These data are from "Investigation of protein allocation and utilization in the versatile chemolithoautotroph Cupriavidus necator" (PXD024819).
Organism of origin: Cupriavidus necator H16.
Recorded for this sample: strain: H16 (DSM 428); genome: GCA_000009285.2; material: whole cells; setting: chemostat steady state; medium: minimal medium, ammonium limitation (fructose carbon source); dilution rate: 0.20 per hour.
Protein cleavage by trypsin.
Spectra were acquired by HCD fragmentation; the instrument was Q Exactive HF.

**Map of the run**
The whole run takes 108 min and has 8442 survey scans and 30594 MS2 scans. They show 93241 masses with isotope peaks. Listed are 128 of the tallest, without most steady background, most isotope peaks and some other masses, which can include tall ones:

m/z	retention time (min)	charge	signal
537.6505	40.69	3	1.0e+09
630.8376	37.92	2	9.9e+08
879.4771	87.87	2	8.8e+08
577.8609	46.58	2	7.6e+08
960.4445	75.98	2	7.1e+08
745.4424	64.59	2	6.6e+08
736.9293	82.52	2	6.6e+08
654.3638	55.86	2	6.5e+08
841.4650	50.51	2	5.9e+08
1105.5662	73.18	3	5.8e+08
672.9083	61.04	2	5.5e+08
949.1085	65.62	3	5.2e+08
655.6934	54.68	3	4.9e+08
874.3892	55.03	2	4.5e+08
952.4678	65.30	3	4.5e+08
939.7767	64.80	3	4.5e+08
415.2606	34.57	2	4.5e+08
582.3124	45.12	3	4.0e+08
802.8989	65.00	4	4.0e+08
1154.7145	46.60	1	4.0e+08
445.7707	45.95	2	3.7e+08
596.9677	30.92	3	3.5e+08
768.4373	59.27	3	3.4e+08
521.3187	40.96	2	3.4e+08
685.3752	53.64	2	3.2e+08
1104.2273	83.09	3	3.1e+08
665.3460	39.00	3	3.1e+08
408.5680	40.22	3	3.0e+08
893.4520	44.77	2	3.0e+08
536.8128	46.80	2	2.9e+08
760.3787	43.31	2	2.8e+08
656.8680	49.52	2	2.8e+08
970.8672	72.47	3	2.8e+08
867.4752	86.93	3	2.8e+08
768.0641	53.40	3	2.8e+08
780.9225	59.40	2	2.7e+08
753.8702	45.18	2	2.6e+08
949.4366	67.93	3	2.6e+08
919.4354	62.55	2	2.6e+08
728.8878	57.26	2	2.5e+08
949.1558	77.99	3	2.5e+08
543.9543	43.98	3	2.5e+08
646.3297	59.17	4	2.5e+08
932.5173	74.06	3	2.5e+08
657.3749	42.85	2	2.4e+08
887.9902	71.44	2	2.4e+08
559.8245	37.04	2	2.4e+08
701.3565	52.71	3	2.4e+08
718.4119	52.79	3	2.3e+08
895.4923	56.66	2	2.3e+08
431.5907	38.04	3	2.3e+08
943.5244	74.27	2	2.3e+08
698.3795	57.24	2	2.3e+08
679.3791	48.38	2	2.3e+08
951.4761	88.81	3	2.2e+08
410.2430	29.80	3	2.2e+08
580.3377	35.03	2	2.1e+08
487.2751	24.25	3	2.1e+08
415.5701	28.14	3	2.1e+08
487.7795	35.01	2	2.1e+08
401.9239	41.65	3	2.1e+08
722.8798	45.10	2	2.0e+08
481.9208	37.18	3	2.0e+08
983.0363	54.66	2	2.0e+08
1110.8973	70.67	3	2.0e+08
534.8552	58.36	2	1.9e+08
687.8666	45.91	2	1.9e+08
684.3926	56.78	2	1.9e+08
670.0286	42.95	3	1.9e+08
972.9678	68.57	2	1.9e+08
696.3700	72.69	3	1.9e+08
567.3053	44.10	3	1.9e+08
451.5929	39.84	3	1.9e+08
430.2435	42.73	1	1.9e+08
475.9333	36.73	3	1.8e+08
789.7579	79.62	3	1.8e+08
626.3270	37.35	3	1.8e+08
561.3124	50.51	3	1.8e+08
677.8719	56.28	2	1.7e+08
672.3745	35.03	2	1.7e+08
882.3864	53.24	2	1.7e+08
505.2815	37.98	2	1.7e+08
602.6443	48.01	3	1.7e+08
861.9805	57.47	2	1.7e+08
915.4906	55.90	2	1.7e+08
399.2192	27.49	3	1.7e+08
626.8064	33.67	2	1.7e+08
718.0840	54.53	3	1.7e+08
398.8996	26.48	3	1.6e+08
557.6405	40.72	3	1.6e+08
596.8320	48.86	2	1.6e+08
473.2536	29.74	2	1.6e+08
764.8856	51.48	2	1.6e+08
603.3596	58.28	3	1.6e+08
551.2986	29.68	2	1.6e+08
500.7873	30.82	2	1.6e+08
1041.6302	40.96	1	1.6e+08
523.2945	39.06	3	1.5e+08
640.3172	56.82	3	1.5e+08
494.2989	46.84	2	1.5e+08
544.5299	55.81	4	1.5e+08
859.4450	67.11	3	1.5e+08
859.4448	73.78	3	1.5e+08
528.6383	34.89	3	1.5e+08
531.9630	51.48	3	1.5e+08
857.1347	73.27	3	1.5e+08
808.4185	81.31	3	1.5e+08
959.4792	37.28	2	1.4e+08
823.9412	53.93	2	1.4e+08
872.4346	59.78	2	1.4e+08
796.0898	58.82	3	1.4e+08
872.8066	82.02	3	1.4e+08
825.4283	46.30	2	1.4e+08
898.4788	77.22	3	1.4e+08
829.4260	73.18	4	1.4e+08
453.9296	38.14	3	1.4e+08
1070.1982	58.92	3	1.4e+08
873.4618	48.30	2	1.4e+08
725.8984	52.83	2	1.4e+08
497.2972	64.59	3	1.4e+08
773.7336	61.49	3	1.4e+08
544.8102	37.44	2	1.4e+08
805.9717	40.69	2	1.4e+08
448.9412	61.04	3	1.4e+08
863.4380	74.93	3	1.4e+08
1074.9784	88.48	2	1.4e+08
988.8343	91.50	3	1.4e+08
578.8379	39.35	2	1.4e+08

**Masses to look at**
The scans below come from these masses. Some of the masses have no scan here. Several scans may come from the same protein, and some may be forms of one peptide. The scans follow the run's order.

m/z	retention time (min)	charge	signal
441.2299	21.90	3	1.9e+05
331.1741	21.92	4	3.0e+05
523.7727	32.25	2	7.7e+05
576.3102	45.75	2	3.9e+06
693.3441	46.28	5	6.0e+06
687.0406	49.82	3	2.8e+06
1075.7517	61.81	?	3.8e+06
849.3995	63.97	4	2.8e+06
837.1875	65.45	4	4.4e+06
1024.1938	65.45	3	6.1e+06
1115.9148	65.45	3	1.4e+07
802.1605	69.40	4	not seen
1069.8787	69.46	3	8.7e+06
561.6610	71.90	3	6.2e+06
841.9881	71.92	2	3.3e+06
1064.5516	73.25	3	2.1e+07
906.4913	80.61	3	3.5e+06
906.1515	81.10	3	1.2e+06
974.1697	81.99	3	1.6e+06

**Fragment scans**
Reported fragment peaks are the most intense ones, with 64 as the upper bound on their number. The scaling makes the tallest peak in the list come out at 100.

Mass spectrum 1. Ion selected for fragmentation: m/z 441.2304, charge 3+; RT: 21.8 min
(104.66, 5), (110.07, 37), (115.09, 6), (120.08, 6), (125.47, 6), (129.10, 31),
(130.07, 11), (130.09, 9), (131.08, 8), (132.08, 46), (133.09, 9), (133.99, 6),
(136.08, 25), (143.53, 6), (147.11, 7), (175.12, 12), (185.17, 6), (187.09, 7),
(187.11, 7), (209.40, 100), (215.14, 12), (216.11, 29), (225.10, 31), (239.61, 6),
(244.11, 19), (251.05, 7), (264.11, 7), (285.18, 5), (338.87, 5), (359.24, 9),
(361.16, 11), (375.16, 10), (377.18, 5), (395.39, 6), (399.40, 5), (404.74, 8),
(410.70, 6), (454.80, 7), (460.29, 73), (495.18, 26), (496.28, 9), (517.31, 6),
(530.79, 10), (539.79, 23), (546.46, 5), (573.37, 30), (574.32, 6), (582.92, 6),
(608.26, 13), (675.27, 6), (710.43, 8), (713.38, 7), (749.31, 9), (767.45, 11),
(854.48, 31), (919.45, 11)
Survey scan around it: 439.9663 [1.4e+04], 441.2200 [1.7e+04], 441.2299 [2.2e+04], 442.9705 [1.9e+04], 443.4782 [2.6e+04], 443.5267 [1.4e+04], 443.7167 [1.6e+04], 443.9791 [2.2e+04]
Peak labels:
175.12  y1 +R
359.24  y3 +LA
460.29  y4 +T
573.37  y5 +I
710.43  y6 +H
767.45  y7 +G
854.48  y8 +S
496.28  y9²⁺ +H
539.79  y10²⁺ +S
244.11  b2 +GW
749.31  b7
375.16  b7²⁺
530.79  y10-H2O²⁺
216.11  a2
110.07  imm. H
Possible peptides:
1) GWSHSGHITLAR	very strong

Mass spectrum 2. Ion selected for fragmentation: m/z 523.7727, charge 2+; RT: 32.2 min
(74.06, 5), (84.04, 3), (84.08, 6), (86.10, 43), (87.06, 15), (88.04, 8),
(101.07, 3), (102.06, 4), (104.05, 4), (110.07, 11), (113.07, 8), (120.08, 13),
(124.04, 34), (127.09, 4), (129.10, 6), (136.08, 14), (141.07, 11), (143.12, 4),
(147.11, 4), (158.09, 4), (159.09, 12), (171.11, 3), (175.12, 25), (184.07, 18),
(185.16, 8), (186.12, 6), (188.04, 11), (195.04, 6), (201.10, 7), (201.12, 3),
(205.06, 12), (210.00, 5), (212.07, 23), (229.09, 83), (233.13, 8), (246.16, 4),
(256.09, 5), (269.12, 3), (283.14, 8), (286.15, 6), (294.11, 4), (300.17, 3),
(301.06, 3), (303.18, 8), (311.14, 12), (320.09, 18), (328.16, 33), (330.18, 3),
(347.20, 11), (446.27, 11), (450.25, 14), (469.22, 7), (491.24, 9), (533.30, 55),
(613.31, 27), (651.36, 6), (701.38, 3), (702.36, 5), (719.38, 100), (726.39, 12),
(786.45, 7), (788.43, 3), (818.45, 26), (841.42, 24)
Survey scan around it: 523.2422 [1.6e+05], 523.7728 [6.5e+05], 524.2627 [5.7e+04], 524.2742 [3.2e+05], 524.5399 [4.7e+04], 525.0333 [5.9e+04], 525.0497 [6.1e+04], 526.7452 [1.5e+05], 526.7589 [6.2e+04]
Peak labels:
175.12  y1 +R
246.16  y2 +A
347.20  y3 +T
446.27  y4 +V
533.30  y5 +S
719.38  y6 +W
818.45  y7 +V
229.09  b2 +NN
328.16  b3 +V
158.09  y1-NH3
330.18  y3-NH3
701.38  y6-H2O
702.36  y6-NH3
212.07  b2-NH3
311.14  b3-NH3
87.06  a1
201.10  a2
300.17  a3
201.12  internal VT
286.15  internal VW
74.06  imm. T
159.09  imm. W
Possible peptides:
1) NNVWSVTAR	very strong

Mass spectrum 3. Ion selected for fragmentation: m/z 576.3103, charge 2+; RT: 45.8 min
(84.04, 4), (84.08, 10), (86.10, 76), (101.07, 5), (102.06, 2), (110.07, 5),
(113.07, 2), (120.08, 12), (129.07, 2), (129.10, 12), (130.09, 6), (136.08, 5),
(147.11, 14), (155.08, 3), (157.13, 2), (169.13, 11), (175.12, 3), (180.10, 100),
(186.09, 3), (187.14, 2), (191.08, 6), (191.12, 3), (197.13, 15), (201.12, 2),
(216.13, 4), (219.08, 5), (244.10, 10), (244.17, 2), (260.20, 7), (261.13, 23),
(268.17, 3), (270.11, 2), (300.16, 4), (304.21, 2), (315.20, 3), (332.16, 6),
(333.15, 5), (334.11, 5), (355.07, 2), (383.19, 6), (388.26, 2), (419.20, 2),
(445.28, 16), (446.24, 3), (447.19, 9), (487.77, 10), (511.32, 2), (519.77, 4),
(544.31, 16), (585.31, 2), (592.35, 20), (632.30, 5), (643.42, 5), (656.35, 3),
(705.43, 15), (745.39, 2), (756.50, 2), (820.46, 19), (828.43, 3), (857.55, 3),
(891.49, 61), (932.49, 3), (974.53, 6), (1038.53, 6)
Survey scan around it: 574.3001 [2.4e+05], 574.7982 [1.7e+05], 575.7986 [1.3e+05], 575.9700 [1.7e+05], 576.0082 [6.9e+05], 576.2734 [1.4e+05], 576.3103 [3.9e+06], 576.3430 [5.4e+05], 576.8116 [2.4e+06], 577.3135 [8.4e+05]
Peak labels:
147.11  y1 +K
260.20  y2 +I
388.26  y3 +Q
445.28  y4 +G
592.35  y5 +F
705.43  y6 +I
820.46  y7 +D
891.49  y8 +A
1038.53  y9 +M(+15.99)
519.77  y9²⁺
261.13  b2 +LM(+15.99)
332.16  b3 +A
447.19  b4 +D
129.10  y1-H2O
130.09  y1-NH3
974.53  y9-CH4SO
487.77  y9-CH4SO²⁺
197.13  b2-CH4SO
268.17  b3-CH4SO
383.19  b4-CH4SO
828.43  b8-CH4SO
419.20  a4
544.31  p-CH4SO²⁺
186.09  internal GQ
191.08  internal M(+15.99)A-CO
219.08  internal M(+15.99)A
300.16  internal ADI
333.15  internal FGQ
334.11  internal M(+15.99)AD
446.24  internal IFGQ
84.04  imm. Q-NH3
84.08  imm. K-NH3
86.10  imm. L/I
101.07  imm. Q
120.08  imm. F
Possible peptides:
1) LM(+15.99)ADIFGQIK	very strong
Apparently also in the isolation window: SKVPGIDTATLNVGLIK [z=3] - b2 216.13, b3 315.20, y6 643.42, y7 756.50, y8 857.55

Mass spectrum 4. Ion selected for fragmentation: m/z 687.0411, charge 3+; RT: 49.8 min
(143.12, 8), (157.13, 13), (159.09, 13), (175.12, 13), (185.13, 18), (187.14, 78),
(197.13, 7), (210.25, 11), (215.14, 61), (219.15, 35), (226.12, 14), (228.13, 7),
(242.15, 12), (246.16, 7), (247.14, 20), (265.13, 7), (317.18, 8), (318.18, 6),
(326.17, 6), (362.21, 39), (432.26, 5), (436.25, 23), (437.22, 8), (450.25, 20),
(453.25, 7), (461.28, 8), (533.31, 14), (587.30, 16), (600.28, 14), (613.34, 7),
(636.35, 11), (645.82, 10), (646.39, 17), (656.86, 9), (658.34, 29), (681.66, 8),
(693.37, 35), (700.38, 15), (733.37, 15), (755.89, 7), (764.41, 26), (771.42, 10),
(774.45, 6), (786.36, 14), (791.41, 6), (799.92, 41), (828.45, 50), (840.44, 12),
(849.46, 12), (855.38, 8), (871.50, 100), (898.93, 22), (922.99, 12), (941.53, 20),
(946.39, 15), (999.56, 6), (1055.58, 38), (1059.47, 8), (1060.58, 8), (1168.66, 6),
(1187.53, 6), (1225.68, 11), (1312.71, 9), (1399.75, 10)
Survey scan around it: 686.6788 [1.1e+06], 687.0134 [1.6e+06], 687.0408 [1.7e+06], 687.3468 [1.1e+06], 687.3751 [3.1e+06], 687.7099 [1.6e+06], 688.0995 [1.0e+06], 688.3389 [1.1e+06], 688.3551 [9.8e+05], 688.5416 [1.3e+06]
Peak labels:
175.12  y1 +R
246.16  y2 +A
450.25  y4 +GF
587.30  y5 +H
658.34  y6 +A
771.42  y7 +I
828.45  y8 +G
941.53  y9 +L
1055.58  y10 +N
1168.66  y11 +I
1225.68  y12 +G
613.34  y12²⁺
1312.71  y13 +S
656.86  y13²⁺
1399.75  y14 +S
700.38  y14²⁺
764.41  y16²⁺ +GA
799.92  y17²⁺ +A
849.46  y18²⁺ +V
922.99  y19²⁺ +F
215.14  b2 +TI
362.21  b3 +F
461.28  b4 +V
755.89  y16-NH3²⁺
791.41  y17-NH3²⁺
197.13  b2-H2O
187.14  a2
157.13  internal IA-CO
185.13  internal IA
219.15  internal FV-CO
228.13  internal IN
242.15  internal GIA
247.14  internal FV
318.18  internal FVA
Possible peptides:
1) TIFVAGASSGINLGIAHGFAR	very strong
Apparently also in the isolation window: GHELYWC(+57.02)LQPQLTLSGR [z=3] - y4 432.26, b4 437.22, y5 533.31, b5 600.28, y6 646.39, y7 774.45, b6 786.36, y8 871.50, b7 946.39, y9 999.56, b8 1059.47, b9 1187.53

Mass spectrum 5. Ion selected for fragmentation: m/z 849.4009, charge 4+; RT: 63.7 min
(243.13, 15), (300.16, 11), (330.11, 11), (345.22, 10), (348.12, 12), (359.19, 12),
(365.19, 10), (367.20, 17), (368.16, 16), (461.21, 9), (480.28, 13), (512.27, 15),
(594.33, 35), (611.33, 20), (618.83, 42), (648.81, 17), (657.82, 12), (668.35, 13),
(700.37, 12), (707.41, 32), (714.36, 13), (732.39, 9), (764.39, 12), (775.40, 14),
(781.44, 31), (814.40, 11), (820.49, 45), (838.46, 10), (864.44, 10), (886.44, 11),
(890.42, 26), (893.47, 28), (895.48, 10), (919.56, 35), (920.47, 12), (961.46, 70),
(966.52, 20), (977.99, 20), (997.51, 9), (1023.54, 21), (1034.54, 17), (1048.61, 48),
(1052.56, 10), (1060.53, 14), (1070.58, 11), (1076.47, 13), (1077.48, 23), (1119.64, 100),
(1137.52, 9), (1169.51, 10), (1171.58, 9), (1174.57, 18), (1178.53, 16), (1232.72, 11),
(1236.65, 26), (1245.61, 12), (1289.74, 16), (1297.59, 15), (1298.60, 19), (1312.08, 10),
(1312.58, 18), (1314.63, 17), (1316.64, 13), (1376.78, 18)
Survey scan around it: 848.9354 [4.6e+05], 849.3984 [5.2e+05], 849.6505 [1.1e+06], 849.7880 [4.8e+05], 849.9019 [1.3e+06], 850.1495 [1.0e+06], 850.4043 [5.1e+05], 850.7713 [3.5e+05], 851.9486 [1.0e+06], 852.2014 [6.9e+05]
Peak labels: -
Possible peptides: no confident match
Part of the spectrum fits: NIHFVGIGGAGM(+15.99)SGIAEVLLNLGYK [z=3] - b3 365.19, y3 367.20, y4 480.28, y5 594.33, b5 611.33, b6 668.35, y6 707.41, b7 781.44, y7 820.49, b8 838.46, b9 895.48, y8 919.56, b10 966.52, b11 1023.54, y9 1048.61, y10 1119.64, y11 1232.72, y12 1289.74, b14 1314.63, y13 1376.78

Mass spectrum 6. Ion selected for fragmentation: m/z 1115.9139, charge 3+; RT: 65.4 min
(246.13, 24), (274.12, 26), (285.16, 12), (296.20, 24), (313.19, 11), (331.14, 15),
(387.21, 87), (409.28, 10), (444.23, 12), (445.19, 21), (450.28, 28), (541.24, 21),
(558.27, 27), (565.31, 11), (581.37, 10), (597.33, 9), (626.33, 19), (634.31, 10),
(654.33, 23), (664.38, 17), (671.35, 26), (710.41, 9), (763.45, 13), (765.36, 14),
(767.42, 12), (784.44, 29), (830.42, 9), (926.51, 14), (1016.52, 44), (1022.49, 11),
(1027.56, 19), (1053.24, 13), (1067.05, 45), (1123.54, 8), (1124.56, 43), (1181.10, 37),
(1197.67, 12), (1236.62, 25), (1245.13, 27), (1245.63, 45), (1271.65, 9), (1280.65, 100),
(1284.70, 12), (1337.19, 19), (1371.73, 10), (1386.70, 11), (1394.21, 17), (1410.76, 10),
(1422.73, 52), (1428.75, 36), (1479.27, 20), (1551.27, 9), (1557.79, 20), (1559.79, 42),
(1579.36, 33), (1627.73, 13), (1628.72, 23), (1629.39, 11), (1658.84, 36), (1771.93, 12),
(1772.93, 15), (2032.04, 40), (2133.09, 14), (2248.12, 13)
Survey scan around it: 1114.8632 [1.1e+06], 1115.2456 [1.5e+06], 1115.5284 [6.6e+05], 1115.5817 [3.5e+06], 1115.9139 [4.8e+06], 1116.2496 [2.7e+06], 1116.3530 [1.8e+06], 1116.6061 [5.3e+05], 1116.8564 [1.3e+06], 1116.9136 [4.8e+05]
Peak labels:
450.28  y3 +RFK
565.31  y4 +D
664.38  y5 +V
763.45  y6 +V
926.51  y7 +Y
1027.56  y8 +T
1197.67  y10 +GL
1284.70  y11 +S
1371.73  y12 +S
1428.75  y13 +G
1557.79  y14 +E
1658.84  y15 +T
1771.93  y16 +L
2032.04  y18 +PY
1016.52  y18²⁺
2133.09  y19 +T
1067.05  y19²⁺
2248.12  y20 +D
1124.56  y20²⁺
1181.10  y21²⁺ +I
1245.13  y22²⁺ +Q
1280.65  y23²⁺ +A
1337.19  y24²⁺ +I
1394.21  y25²⁺ +N
1422.73  y26²⁺ +G
1479.27  y27²⁺ +L
387.21  b3 +IIC(+57.02)
671.35  b6 +LGN
784.44  b7 +I
1236.62  y22-NH3²⁺
1271.65  y23-H2O²⁺
654.33  b6-NH3
767.42  b7-NH3
246.13  internal IC(+57.02)-CO
274.12  internal IC(+57.02)
285.16  internal LGN
313.19  internal IAQ
331.14  internal C(+57.02)LG
444.23  internal IC(+57.02)LG
445.19  internal C(+57.02)LGN
1245.63  y22²⁺ 13C
1772.93  y16 13C
Possible peptides:
1) IIC(+57.02)LGNIAQIDTPYLTEGSSGLTYVVDRFK isolated at M+2	very strong

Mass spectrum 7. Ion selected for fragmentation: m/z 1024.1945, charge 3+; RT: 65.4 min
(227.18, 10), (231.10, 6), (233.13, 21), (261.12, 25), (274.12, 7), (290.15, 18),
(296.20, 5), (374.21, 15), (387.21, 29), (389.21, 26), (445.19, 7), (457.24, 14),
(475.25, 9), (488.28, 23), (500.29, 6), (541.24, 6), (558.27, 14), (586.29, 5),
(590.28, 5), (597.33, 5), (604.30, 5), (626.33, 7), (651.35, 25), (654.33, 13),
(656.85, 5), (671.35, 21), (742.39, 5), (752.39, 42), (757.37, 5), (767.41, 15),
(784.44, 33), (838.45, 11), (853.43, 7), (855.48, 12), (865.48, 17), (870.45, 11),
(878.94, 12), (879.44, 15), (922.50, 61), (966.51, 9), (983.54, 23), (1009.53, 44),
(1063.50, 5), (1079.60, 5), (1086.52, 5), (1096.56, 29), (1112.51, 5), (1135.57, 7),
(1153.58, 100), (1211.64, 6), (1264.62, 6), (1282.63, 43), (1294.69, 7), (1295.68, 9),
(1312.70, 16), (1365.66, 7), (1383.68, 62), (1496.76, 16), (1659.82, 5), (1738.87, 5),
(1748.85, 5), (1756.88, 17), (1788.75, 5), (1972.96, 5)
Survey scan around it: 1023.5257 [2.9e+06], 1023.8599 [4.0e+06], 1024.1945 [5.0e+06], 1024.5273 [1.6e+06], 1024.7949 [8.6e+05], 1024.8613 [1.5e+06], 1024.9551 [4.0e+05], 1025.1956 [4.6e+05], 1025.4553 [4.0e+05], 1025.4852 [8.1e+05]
Peak labels:
290.15  y2 +DR
389.21  y3 +V
488.28  y4 +V
651.35  y5 +Y
752.39  y6 +T
865.48  y7 +L
922.50  y8 +G
1009.53  y9 +S
1096.56  y10 +S
1153.58  y11 +G
1282.63  y12 +E
1383.68  y13 +T
1496.76  y14 +L
1659.82  y15 +Y
1756.88  y16 +P
878.94  y16²⁺
1972.96  y18 +DT
227.18  b2 +II
387.21  b3 +C(+57.02)
500.29  b4 +L
671.35  b6 +GN
784.44  b7 +I
855.48  b8 +A
983.54  b9 +Q
1211.64  b11 +ID
1312.70  b12 +T
1135.57  y11-H2O
1264.62  y12-H2O
1365.66  y13-H2O
1738.87  y16-H2O
654.33  b6-NH3
767.41  b7-NH3
838.45  b8-NH3
966.51  b9-NH3
1079.60  b10-NH3
1294.69  b12-H2O
231.10  internal TE
233.13  internal PY-CO
261.12  internal PY
274.12  internal IC(+57.02)
374.21  internal PYL
445.19  internal C(+57.02)LGN
475.25  internal TPYL
604.30  internal PYLTE
879.44  y16²⁺ 13C
1295.68  b12-H2O 13C
Possible peptides:
1) IIC(+57.02)LGNIAQIDTPYLTEGSSGLTYVVDR isolated at M+2	very strong

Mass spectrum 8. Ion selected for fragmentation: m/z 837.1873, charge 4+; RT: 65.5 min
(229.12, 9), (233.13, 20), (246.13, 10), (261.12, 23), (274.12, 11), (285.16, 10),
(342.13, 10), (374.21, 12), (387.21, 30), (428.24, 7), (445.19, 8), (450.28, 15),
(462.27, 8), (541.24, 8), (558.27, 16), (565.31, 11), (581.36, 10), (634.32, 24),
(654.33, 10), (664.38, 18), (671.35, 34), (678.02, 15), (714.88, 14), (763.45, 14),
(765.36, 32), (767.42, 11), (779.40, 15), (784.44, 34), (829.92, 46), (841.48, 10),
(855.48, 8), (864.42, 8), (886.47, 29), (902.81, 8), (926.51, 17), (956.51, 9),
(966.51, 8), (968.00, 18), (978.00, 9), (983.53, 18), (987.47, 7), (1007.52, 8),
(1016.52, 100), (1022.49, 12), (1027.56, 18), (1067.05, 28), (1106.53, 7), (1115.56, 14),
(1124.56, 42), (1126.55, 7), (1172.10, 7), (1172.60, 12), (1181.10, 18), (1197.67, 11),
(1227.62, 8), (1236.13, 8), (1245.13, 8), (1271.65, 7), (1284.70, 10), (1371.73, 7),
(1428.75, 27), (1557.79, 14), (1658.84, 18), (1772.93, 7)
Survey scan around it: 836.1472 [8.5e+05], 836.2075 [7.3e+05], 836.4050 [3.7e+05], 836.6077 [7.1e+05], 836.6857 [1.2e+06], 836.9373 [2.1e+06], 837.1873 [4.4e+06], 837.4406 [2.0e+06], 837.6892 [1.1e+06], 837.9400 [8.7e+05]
Peak labels:
450.28  y3 +RFK
565.31  y4 +D
664.38  y5 +V
763.45  y6 +V
926.51  y7 +Y
1027.56  y8 +T
1197.67  y10 +GL
1284.70  y11 +S
1371.73  y12 +S
1428.75  y13 +G
714.88  y13²⁺
1557.79  y14 +E
779.40  y14²⁺
1658.84  y15 +T
829.92  y15²⁺
886.47  y16²⁺ +L
968.00  y17²⁺ +Y
1016.52  y18²⁺ +P
678.02  y18³⁺
1067.05  y19²⁺ +T
1124.56  y20²⁺ +D
1181.10  y21²⁺ +I
1245.13  y22²⁺ +Q
387.21  b3 +IIC(+57.02)
671.35  b6 +LGN
784.44  b7 +I
855.48  b8 +A
983.53  b9 +Q
1007.52  y18-H2O²⁺
1115.56  y20-H2O²⁺
1172.10  y21-H2O²⁺
1172.60  y21-NH3²⁺
1236.13  y22-H2O²⁺
1271.65  y23-H2O²⁺
654.33  b6-NH3
767.42  b7-NH3
966.51  b9-NH3
229.12  internal ID
233.13  internal PY-CO
246.13  internal IC(+57.02)-CO
261.12  internal PY
274.12  internal IC(+57.02)
285.16  internal LGN
374.21  internal PYL
445.19  internal C(+57.02)LGN
Possible peptides:
1) IIC(+57.02)LGNIAQIDTPYLTEGSSGLTYVVDRFK isolated at M+2	very strong

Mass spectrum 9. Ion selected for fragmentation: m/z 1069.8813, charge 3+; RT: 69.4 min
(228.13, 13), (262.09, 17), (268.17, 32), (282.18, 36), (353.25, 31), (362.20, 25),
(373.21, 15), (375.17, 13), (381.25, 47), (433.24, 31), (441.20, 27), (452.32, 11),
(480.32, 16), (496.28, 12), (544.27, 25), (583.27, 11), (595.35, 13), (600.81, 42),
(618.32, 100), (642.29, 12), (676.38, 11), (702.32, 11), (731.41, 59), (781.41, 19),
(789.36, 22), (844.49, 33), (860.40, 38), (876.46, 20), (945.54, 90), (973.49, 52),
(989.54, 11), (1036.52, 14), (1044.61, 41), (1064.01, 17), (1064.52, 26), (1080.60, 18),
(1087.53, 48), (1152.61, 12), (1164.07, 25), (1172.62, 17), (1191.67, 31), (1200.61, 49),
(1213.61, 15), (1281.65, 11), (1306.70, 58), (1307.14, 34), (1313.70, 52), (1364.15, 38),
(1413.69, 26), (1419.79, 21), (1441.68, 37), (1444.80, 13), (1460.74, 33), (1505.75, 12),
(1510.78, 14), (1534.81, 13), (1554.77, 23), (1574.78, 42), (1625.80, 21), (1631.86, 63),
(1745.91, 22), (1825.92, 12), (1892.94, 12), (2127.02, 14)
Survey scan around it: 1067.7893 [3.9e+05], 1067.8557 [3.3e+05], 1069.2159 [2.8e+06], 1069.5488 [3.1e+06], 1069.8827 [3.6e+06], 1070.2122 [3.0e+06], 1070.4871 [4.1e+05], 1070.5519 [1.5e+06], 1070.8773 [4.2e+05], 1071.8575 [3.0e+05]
Peak labels:
362.20  y4
433.24  y5 +A
618.32  y7 +GQ
731.41  y8 +L
844.49  y9 +L
945.54  y10 +T
1044.61  y11 +V
1191.67  y12 +F
1306.70  y13 +D
1419.79  y14 +I
1534.81  y15 +D
1631.86  y16 +P
1745.91  y17 +N
1892.94  y18 +M(+15.99)
642.29  b5
789.36  b6 +F
860.40  b7 +A
973.49  b8 +L
1087.53  b9 +N
544.27  b9²⁺
1200.61  b10 +L
600.81  b10²⁺
1313.70  b11 +L
1460.74  b12 +M(+15.99)
1574.78  b13 +N
1510.78  b13-CH4SO
1172.62  a10
228.13  internal LN
262.09  internal M(+15.99)N
375.17  internal LM(+15.99)N
441.20  internal PDID
Possible peptides:
1) NREQNFALNLLM(+15.99)NPDIDFVTLLGQAGTGK isolated at M+2	very strong

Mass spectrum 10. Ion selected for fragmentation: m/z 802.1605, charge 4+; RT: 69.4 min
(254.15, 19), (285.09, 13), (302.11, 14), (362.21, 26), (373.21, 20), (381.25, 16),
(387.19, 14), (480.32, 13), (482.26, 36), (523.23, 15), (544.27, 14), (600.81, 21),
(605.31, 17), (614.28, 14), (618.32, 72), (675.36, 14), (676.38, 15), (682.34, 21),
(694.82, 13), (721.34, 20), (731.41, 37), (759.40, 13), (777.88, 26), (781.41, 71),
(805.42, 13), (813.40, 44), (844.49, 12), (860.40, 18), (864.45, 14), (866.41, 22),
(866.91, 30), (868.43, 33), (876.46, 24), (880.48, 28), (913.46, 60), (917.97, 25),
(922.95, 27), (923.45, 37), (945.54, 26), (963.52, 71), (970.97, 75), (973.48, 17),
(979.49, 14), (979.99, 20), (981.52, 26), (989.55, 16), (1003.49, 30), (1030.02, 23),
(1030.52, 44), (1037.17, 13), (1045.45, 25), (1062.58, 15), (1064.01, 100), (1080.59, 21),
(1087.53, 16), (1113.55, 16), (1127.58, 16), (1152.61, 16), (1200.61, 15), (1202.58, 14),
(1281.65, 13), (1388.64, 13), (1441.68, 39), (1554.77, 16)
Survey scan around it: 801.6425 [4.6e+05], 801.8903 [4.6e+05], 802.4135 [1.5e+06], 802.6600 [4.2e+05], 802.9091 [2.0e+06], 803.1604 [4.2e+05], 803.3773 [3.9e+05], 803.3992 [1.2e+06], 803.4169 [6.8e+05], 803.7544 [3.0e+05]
Peak labels:
362.21  y4
618.32  y7 +GQA
731.41  y8 +L
844.49  y9 +L
945.54  y10 +T
860.40  b7
973.48  b8 +L
1087.53  b9 +N
544.27  b9²⁺
1200.61  b10 +L
600.81  b10²⁺
759.40  y15-NH3²⁺
864.45  y17-H2O²⁺
Possible peptides:
1) NREQNFALNLLM(+15.99)NPDIDFVTLLGQAGTGK	strong

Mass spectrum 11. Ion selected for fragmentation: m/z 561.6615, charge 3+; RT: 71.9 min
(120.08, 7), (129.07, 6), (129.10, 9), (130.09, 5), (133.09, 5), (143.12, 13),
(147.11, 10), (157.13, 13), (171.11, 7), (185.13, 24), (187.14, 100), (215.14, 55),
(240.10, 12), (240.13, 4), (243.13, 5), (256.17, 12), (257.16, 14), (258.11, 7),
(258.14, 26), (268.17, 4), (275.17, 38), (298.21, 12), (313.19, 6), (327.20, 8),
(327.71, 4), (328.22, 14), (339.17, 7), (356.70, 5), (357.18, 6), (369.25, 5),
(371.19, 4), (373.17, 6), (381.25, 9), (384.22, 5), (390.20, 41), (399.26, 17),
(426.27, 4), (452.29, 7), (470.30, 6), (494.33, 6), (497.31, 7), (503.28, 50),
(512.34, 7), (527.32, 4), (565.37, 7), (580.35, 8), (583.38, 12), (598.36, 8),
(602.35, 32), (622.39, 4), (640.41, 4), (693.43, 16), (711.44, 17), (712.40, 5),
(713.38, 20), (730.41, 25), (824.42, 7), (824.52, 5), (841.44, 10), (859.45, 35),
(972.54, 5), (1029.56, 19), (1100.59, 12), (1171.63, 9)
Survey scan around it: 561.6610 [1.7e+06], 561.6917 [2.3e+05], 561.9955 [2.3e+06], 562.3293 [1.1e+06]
Peak labels:
147.11  y1 +K
275.17  y2 +Q
390.20  y3 +D
503.28  y4 +L
602.35  y5 +V
730.41  y6 +Q
859.45  y7 +E
972.54  y8 +L
1029.56  y9 +G
1100.59  y10 +A
1171.63  y11 +A
215.14  b2 +TL
328.22  b3 +L
399.26  b4 +A
512.34  b5 +L
583.38  b6 +A
711.44  b8 +AG
824.52  b9 +L
129.10  y1-H2O
130.09  y1-NH3
257.16  y2-H2O
258.14  y2-NH3
373.17  y3-NH3
712.40  y6-H2O
713.38  y6-NH3
356.70  y6-H2O²⁺
841.44  y7-H2O
381.25  b4-H2O
494.33  b5-H2O
565.37  b6-H2O
693.43  b8-H2O
187.14  a2
129.07  internal AG
143.12  internal GL-CO
157.13  internal LA-CO
171.11  internal GL
185.13  internal LA
240.10  internal EQ-H2O
243.13  internal LE
256.17  internal ALA
258.11  internal EQ
298.21  internal LLA
313.19  internal LAAG
327.20  internal ALAA
339.17  internal EQV-H2O
357.18  internal EQV
369.25  internal LALA
371.19  internal LEQ
Possible peptides:
1) TLLALAAGLEQVLDQK	very strong

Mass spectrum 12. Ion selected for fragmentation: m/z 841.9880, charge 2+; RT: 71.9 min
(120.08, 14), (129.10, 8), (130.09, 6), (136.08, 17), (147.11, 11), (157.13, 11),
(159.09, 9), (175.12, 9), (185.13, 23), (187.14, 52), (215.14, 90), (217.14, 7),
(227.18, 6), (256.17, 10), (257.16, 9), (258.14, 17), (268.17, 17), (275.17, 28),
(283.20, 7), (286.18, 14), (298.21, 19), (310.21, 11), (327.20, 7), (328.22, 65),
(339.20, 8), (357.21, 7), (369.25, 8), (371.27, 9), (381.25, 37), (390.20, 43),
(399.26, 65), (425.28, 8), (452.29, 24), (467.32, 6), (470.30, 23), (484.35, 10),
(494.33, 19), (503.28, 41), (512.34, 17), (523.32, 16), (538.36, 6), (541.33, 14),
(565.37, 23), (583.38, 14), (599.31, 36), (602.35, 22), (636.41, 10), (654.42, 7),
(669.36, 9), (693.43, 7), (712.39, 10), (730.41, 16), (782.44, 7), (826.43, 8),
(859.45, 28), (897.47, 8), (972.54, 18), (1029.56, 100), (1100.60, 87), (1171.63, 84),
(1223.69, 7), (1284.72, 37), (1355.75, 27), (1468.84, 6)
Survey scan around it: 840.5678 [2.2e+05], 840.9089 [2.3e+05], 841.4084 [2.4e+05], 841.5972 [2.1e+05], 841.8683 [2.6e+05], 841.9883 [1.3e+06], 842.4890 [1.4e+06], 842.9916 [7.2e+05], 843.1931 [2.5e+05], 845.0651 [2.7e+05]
Same neutral mass as scan 11, in a different charge state and at about the same time. Recurring here: that scan's y4, y5, y6, y7, y8, y9, y10 and y11.
Peak labels:
147.11  y1 +K
275.17  y2 +Q
390.20  y3 +D
503.28  y4 +L
602.35  y5 +V
730.41  y6 +Q
859.45  y7 +E
972.54  y8 +L
1029.56  y9 +G
1100.60  y10 +A
1171.63  y11 +A
1284.72  y12 +L
1355.75  y13 +A
1468.84  y14 +L
215.14  b2 +TL
328.22  b3 +L
399.26  b4 +A
512.34  b5 +L
583.38  b6 +A
654.42  b7 +A
129.10  y1-H2O
130.09  y1-NH3
257.16  y2-H2O
258.14  y2-NH3
712.39  y6-H2O
310.21  b3-H2O
381.25  b4-H2O
494.33  b5-H2O
565.37  b6-H2O
636.41  b7-H2O
693.43  b8-H2O
187.14  a2
371.27  a4
484.35  a5
157.13  internal LA-CO
185.13  internal LA
227.18  internal LL
256.17  internal ALA
298.21  internal LLA
327.20  internal ALAA
369.25  internal LALA
Possible peptides:
1) TLLALAAGLEQVLDQK	very strong

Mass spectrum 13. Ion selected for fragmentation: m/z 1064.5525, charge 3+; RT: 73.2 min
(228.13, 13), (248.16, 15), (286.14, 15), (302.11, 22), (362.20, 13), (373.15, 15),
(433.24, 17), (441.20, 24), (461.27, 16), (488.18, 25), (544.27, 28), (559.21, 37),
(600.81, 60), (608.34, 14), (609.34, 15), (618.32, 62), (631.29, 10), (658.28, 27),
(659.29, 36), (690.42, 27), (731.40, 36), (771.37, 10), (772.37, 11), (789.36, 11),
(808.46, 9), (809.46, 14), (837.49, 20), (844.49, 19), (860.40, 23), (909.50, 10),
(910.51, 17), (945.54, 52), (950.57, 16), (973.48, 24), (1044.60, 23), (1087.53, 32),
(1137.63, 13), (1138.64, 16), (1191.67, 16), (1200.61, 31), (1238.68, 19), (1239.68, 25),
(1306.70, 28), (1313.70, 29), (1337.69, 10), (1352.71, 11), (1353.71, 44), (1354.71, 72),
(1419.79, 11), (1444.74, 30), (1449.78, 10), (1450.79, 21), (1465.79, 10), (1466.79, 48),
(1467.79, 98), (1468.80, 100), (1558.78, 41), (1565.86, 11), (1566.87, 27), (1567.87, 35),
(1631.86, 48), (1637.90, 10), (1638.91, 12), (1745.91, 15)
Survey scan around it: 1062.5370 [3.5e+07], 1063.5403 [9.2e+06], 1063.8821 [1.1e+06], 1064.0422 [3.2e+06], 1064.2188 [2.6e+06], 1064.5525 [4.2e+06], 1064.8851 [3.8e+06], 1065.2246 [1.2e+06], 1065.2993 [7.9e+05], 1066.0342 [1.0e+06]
Peak labels:
362.20  y4
433.24  y5 +A
618.32  y7 +GQ
731.40  y8 +L
844.49  y9 +L
945.54  y10 +T
1044.60  y11 +V
1191.67  y12 +F
1306.70  y13 +D
1419.79  y14 +I
1631.86  y16 +PD
1745.91  y17 +N
789.36  b6
860.40  b7 +A
973.48  b8 +L
1087.53  b9 +N
544.27  b9²⁺
1200.61  b10 +L
600.81  b10²⁺
1313.70  b11 +L
1444.74  b12 +M
1558.78  b13 +N
441.20  internal PDID
Possible peptides:
1) NREQNFALNLLMNPDIDFVTLLGQAGTGK isolated at M+2	very strong

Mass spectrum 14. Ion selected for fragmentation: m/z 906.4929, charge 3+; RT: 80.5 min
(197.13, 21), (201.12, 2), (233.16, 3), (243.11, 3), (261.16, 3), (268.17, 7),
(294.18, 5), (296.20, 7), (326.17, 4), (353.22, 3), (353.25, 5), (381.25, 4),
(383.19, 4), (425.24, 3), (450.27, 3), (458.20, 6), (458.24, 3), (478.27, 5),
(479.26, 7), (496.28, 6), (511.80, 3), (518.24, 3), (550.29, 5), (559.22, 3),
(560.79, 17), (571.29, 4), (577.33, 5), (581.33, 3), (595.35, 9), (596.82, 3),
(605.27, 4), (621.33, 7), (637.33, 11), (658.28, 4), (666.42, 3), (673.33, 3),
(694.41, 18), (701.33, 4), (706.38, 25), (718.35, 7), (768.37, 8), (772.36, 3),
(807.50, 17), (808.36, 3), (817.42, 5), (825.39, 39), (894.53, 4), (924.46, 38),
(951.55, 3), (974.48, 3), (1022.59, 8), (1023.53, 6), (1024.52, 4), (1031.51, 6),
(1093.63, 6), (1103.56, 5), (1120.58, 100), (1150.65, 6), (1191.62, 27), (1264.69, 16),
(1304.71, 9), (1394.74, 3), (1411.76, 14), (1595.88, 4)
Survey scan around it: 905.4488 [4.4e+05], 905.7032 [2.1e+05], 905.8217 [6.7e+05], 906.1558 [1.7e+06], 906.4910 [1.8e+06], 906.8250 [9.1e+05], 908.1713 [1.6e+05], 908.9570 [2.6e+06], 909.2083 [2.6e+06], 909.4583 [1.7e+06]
Peak labels:
294.18  y2 +FK
479.26  y4 +NA
550.29  y5 +A
637.33  y6 +S
768.37  y7 +M
825.39  y8 +G
924.46  y9 +V
1023.53  y10 +V
1120.58  y11 +P
560.79  y11²⁺
1191.62  y12 +A
1304.71  y13 +L
268.17  b3 +LGP
381.25  b4 +I
496.28  b5 +D
595.35  b6 +V
694.41  b7 +V
807.50  b8 +I
894.53  b9 +S
951.55  b10 +G
1022.59  b11 +A
1093.63  b12 +A
1150.65  b13 +G
1264.69  b14 +N
1411.76  b15 +F
1595.88  b17 +LA
808.36  y8-NH3
1103.56  y11-NH3
478.27  b5-H2O
577.33  b6-H2O
1394.74  b15-NH3
353.25  a4
666.42  a7
197.13  internal PV
201.12  internal IS
233.16  internal FL-CO
243.11  internal AGN
261.16  internal FL
296.20  internal PVV
326.17  internal PID
353.22  internal PVVG
383.19  internal GPID
425.24  internal PIDV
Possible peptides:
1) LGPIDVVISGAAGNFLAPVVGMSANAFK isolated at M+2	very strong

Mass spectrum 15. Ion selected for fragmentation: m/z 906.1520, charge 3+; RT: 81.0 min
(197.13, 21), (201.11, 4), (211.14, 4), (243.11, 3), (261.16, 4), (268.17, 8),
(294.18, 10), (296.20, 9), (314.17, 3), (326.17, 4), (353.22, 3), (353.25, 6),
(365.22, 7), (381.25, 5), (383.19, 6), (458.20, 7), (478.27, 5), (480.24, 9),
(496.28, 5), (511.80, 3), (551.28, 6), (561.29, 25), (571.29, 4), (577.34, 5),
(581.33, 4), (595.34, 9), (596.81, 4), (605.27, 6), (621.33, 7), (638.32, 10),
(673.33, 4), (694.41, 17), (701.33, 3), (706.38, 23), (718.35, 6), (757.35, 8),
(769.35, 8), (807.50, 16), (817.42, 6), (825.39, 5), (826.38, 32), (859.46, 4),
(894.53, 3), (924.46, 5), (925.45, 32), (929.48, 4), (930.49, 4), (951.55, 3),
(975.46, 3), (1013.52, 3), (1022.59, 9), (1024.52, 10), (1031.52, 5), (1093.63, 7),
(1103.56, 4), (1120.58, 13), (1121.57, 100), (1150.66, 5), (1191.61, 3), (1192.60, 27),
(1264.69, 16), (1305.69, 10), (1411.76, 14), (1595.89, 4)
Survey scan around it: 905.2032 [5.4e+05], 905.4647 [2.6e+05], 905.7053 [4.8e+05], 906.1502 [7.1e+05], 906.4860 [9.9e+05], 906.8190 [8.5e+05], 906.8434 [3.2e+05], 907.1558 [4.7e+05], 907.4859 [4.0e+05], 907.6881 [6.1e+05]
Peak labels:
294.18  y2 +FK
365.22  y3 +A
480.24  y4 +N(+0.98)
551.28  y5 +A
638.32  y6 +S
769.35  y7 +M
826.38  y8 +G
925.45  y9 +V
1024.52  y10 +V
1121.57  y11 +P
561.29  y11²⁺
1192.60  y12 +A
596.81  y12²⁺
1305.69  y13 +L
268.17  b3 +LGP
381.25  b4 +I
496.28  b5 +D
595.34  b6 +V
694.41  b7 +V
807.50  b8 +I
894.53  b9 +S
951.55  b10 +G
1022.59  b11 +A
1093.63  b12 +A
1150.66  b13 +G
1264.69  b14 +N
1411.76  b15 +F
1595.89  b17 +LA
1103.56  y11-H2O
478.27  b5-H2O
577.34  b6-H2O
353.25  a4
197.13  internal PV
211.14  internal PI
243.11  internal AGN
261.16  internal FL
296.20  internal PVV
314.17  internal DVV
326.17  internal PID
353.22  internal PVVG
383.19  internal GPID
Possible peptides:
1) LGPIDVVISGAAGNFLAPVVGMSAN(+0.98)AFK	very strong

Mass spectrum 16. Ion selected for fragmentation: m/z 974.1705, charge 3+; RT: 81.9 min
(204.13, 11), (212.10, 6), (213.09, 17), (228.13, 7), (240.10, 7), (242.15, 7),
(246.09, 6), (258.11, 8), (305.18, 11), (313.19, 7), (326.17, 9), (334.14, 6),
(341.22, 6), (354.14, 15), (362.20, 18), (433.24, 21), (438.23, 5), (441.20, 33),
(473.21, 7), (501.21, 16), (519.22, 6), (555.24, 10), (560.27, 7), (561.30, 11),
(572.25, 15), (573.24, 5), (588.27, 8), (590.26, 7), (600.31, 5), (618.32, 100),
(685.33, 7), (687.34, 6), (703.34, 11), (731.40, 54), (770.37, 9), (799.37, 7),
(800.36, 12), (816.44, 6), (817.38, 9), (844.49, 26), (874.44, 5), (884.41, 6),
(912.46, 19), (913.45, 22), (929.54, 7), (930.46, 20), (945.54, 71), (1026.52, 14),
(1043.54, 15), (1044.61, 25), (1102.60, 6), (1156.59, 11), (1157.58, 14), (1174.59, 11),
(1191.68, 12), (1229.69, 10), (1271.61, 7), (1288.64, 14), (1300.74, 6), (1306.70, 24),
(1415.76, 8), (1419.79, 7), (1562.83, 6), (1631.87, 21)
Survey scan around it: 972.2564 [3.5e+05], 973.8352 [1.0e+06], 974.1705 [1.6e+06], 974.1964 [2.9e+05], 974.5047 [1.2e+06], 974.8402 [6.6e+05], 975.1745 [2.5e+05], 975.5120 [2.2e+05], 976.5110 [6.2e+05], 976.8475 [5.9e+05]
Peak labels:
204.13  y2 +GK
305.18  y3 +T
362.20  y4 +G
433.24  y5 +A
561.30  y6 +Q
618.32  y7 +G
731.40  y8 +L
844.49  y9 +L
945.54  y10 +T
1044.61  y11 +V
1191.68  y12 +F
1306.70  y13 +D
1419.79  y14 +I
1631.87  y16 +PD
816.44  y16²⁺
258.11  b2 +EQ
519.22  b4 +NF
590.26  b5 +A
703.34  b6 +L
817.38  b7 +N
930.46  b8 +L
1174.59  b10 +LM
1288.64  b11 +N
600.31  y7-H2O
240.10  b2-H2O
354.14  b3-H2O
501.21  b4-H2O
572.25  b5-H2O
685.33  b6-H2O
799.37  b7-H2O
800.36  b7-NH3
912.46  b8-H2O
913.45  b8-NH3
1026.52  b9-NH3
1156.59  b10-H2O
1271.61  b11-NH3
212.10  internal NP
213.09  internal PD
228.13  internal LN
246.09  internal MN
326.17  internal PDI
341.22  internal LNL
441.20  internal PDID
588.27  internal PDIDF
687.34  internal PDIDFV
Possible peptides:
1) EQNFALNLLMNPDIDFVTLLGQAGTGK isolated at M+1	very strong

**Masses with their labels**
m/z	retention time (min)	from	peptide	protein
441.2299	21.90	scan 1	GWSHSGHITLAR	PhoH family protein (Q0K9F4)
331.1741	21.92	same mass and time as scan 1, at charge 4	GWSHSGHITLAR	PhoH family protein (Q0K9F4)
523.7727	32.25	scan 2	NNVWSVTAR	PhoH family protein (Q0K9F4)
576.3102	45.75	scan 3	LM(+15.99)ADIFGQIK	ctp
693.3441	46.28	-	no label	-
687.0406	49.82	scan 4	TIFVAGASSGINLGIAHGFAR	SDR family oxidoreductase (Q0K5S1)
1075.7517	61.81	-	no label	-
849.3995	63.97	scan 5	no label	-
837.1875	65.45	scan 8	IIC(+57.02)LGNIAQIDTPYLTEGSSGLTYVVDRFK isolated at M+2	PhoH family protein (Q0K9F4)
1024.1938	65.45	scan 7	IIC(+57.02)LGNIAQIDTPYLTEGSSGLTYVVDR isolated at M+2	PhoH family protein (Q0K9F4)
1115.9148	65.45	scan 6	IIC(+57.02)LGNIAQIDTPYLTEGSSGLTYVVDRFK isolated at M+2	PhoH family protein (Q0K9F4)
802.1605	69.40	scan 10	NREQNFALNLLM(+15.99)NPDIDFVTLLGQAGTGK	PhoH family protein (Q0K9F4)
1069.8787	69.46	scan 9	NREQNFALNLLM(+15.99)NPDIDFVTLLGQAGTGK isolated at M+2	PhoH family protein (Q0K9F4)
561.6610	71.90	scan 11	TLLALAAGLEQVLDQK	PhoH family protein (Q0K9F4)
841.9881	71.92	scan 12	TLLALAAGLEQVLDQK	PhoH family protein (Q0K9F4)
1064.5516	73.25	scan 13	NREQNFALNLLMNPDIDFVTLLGQAGTGK isolated at M+2	PhoH family protein (Q0K9F4)
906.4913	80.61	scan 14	LGPIDVVISGAAGNFLAPVVGMSANAFK isolated at M+2	SDR family oxidoreductase (Q0K5S1)
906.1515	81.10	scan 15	LGPIDVVISGAAGNFLAPVVGMSAN(+0.98)AFK	SDR family oxidoreductase (Q0K5S1)
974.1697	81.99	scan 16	EQNFALNLLMNPDIDFVTLLGQAGTGK isolated at M+1	PhoH family protein (Q0K9F4)

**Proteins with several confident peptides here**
- Scans 1, 2, 6, 7, 8, 9, 10, 11, 12, 13 and 16: 7 peptides of PhoH family protein (H16_A2270, Q0K9F4). These scans cover residues 349-402 and 512-553 of its 567 residues.
- Scans 4, 14 and 15: 2 peptides of SDR family oxidoreductase (H16_A3592, Q0K5S1). These scans cover residues 14-34 and 87-114 of its 267 residues.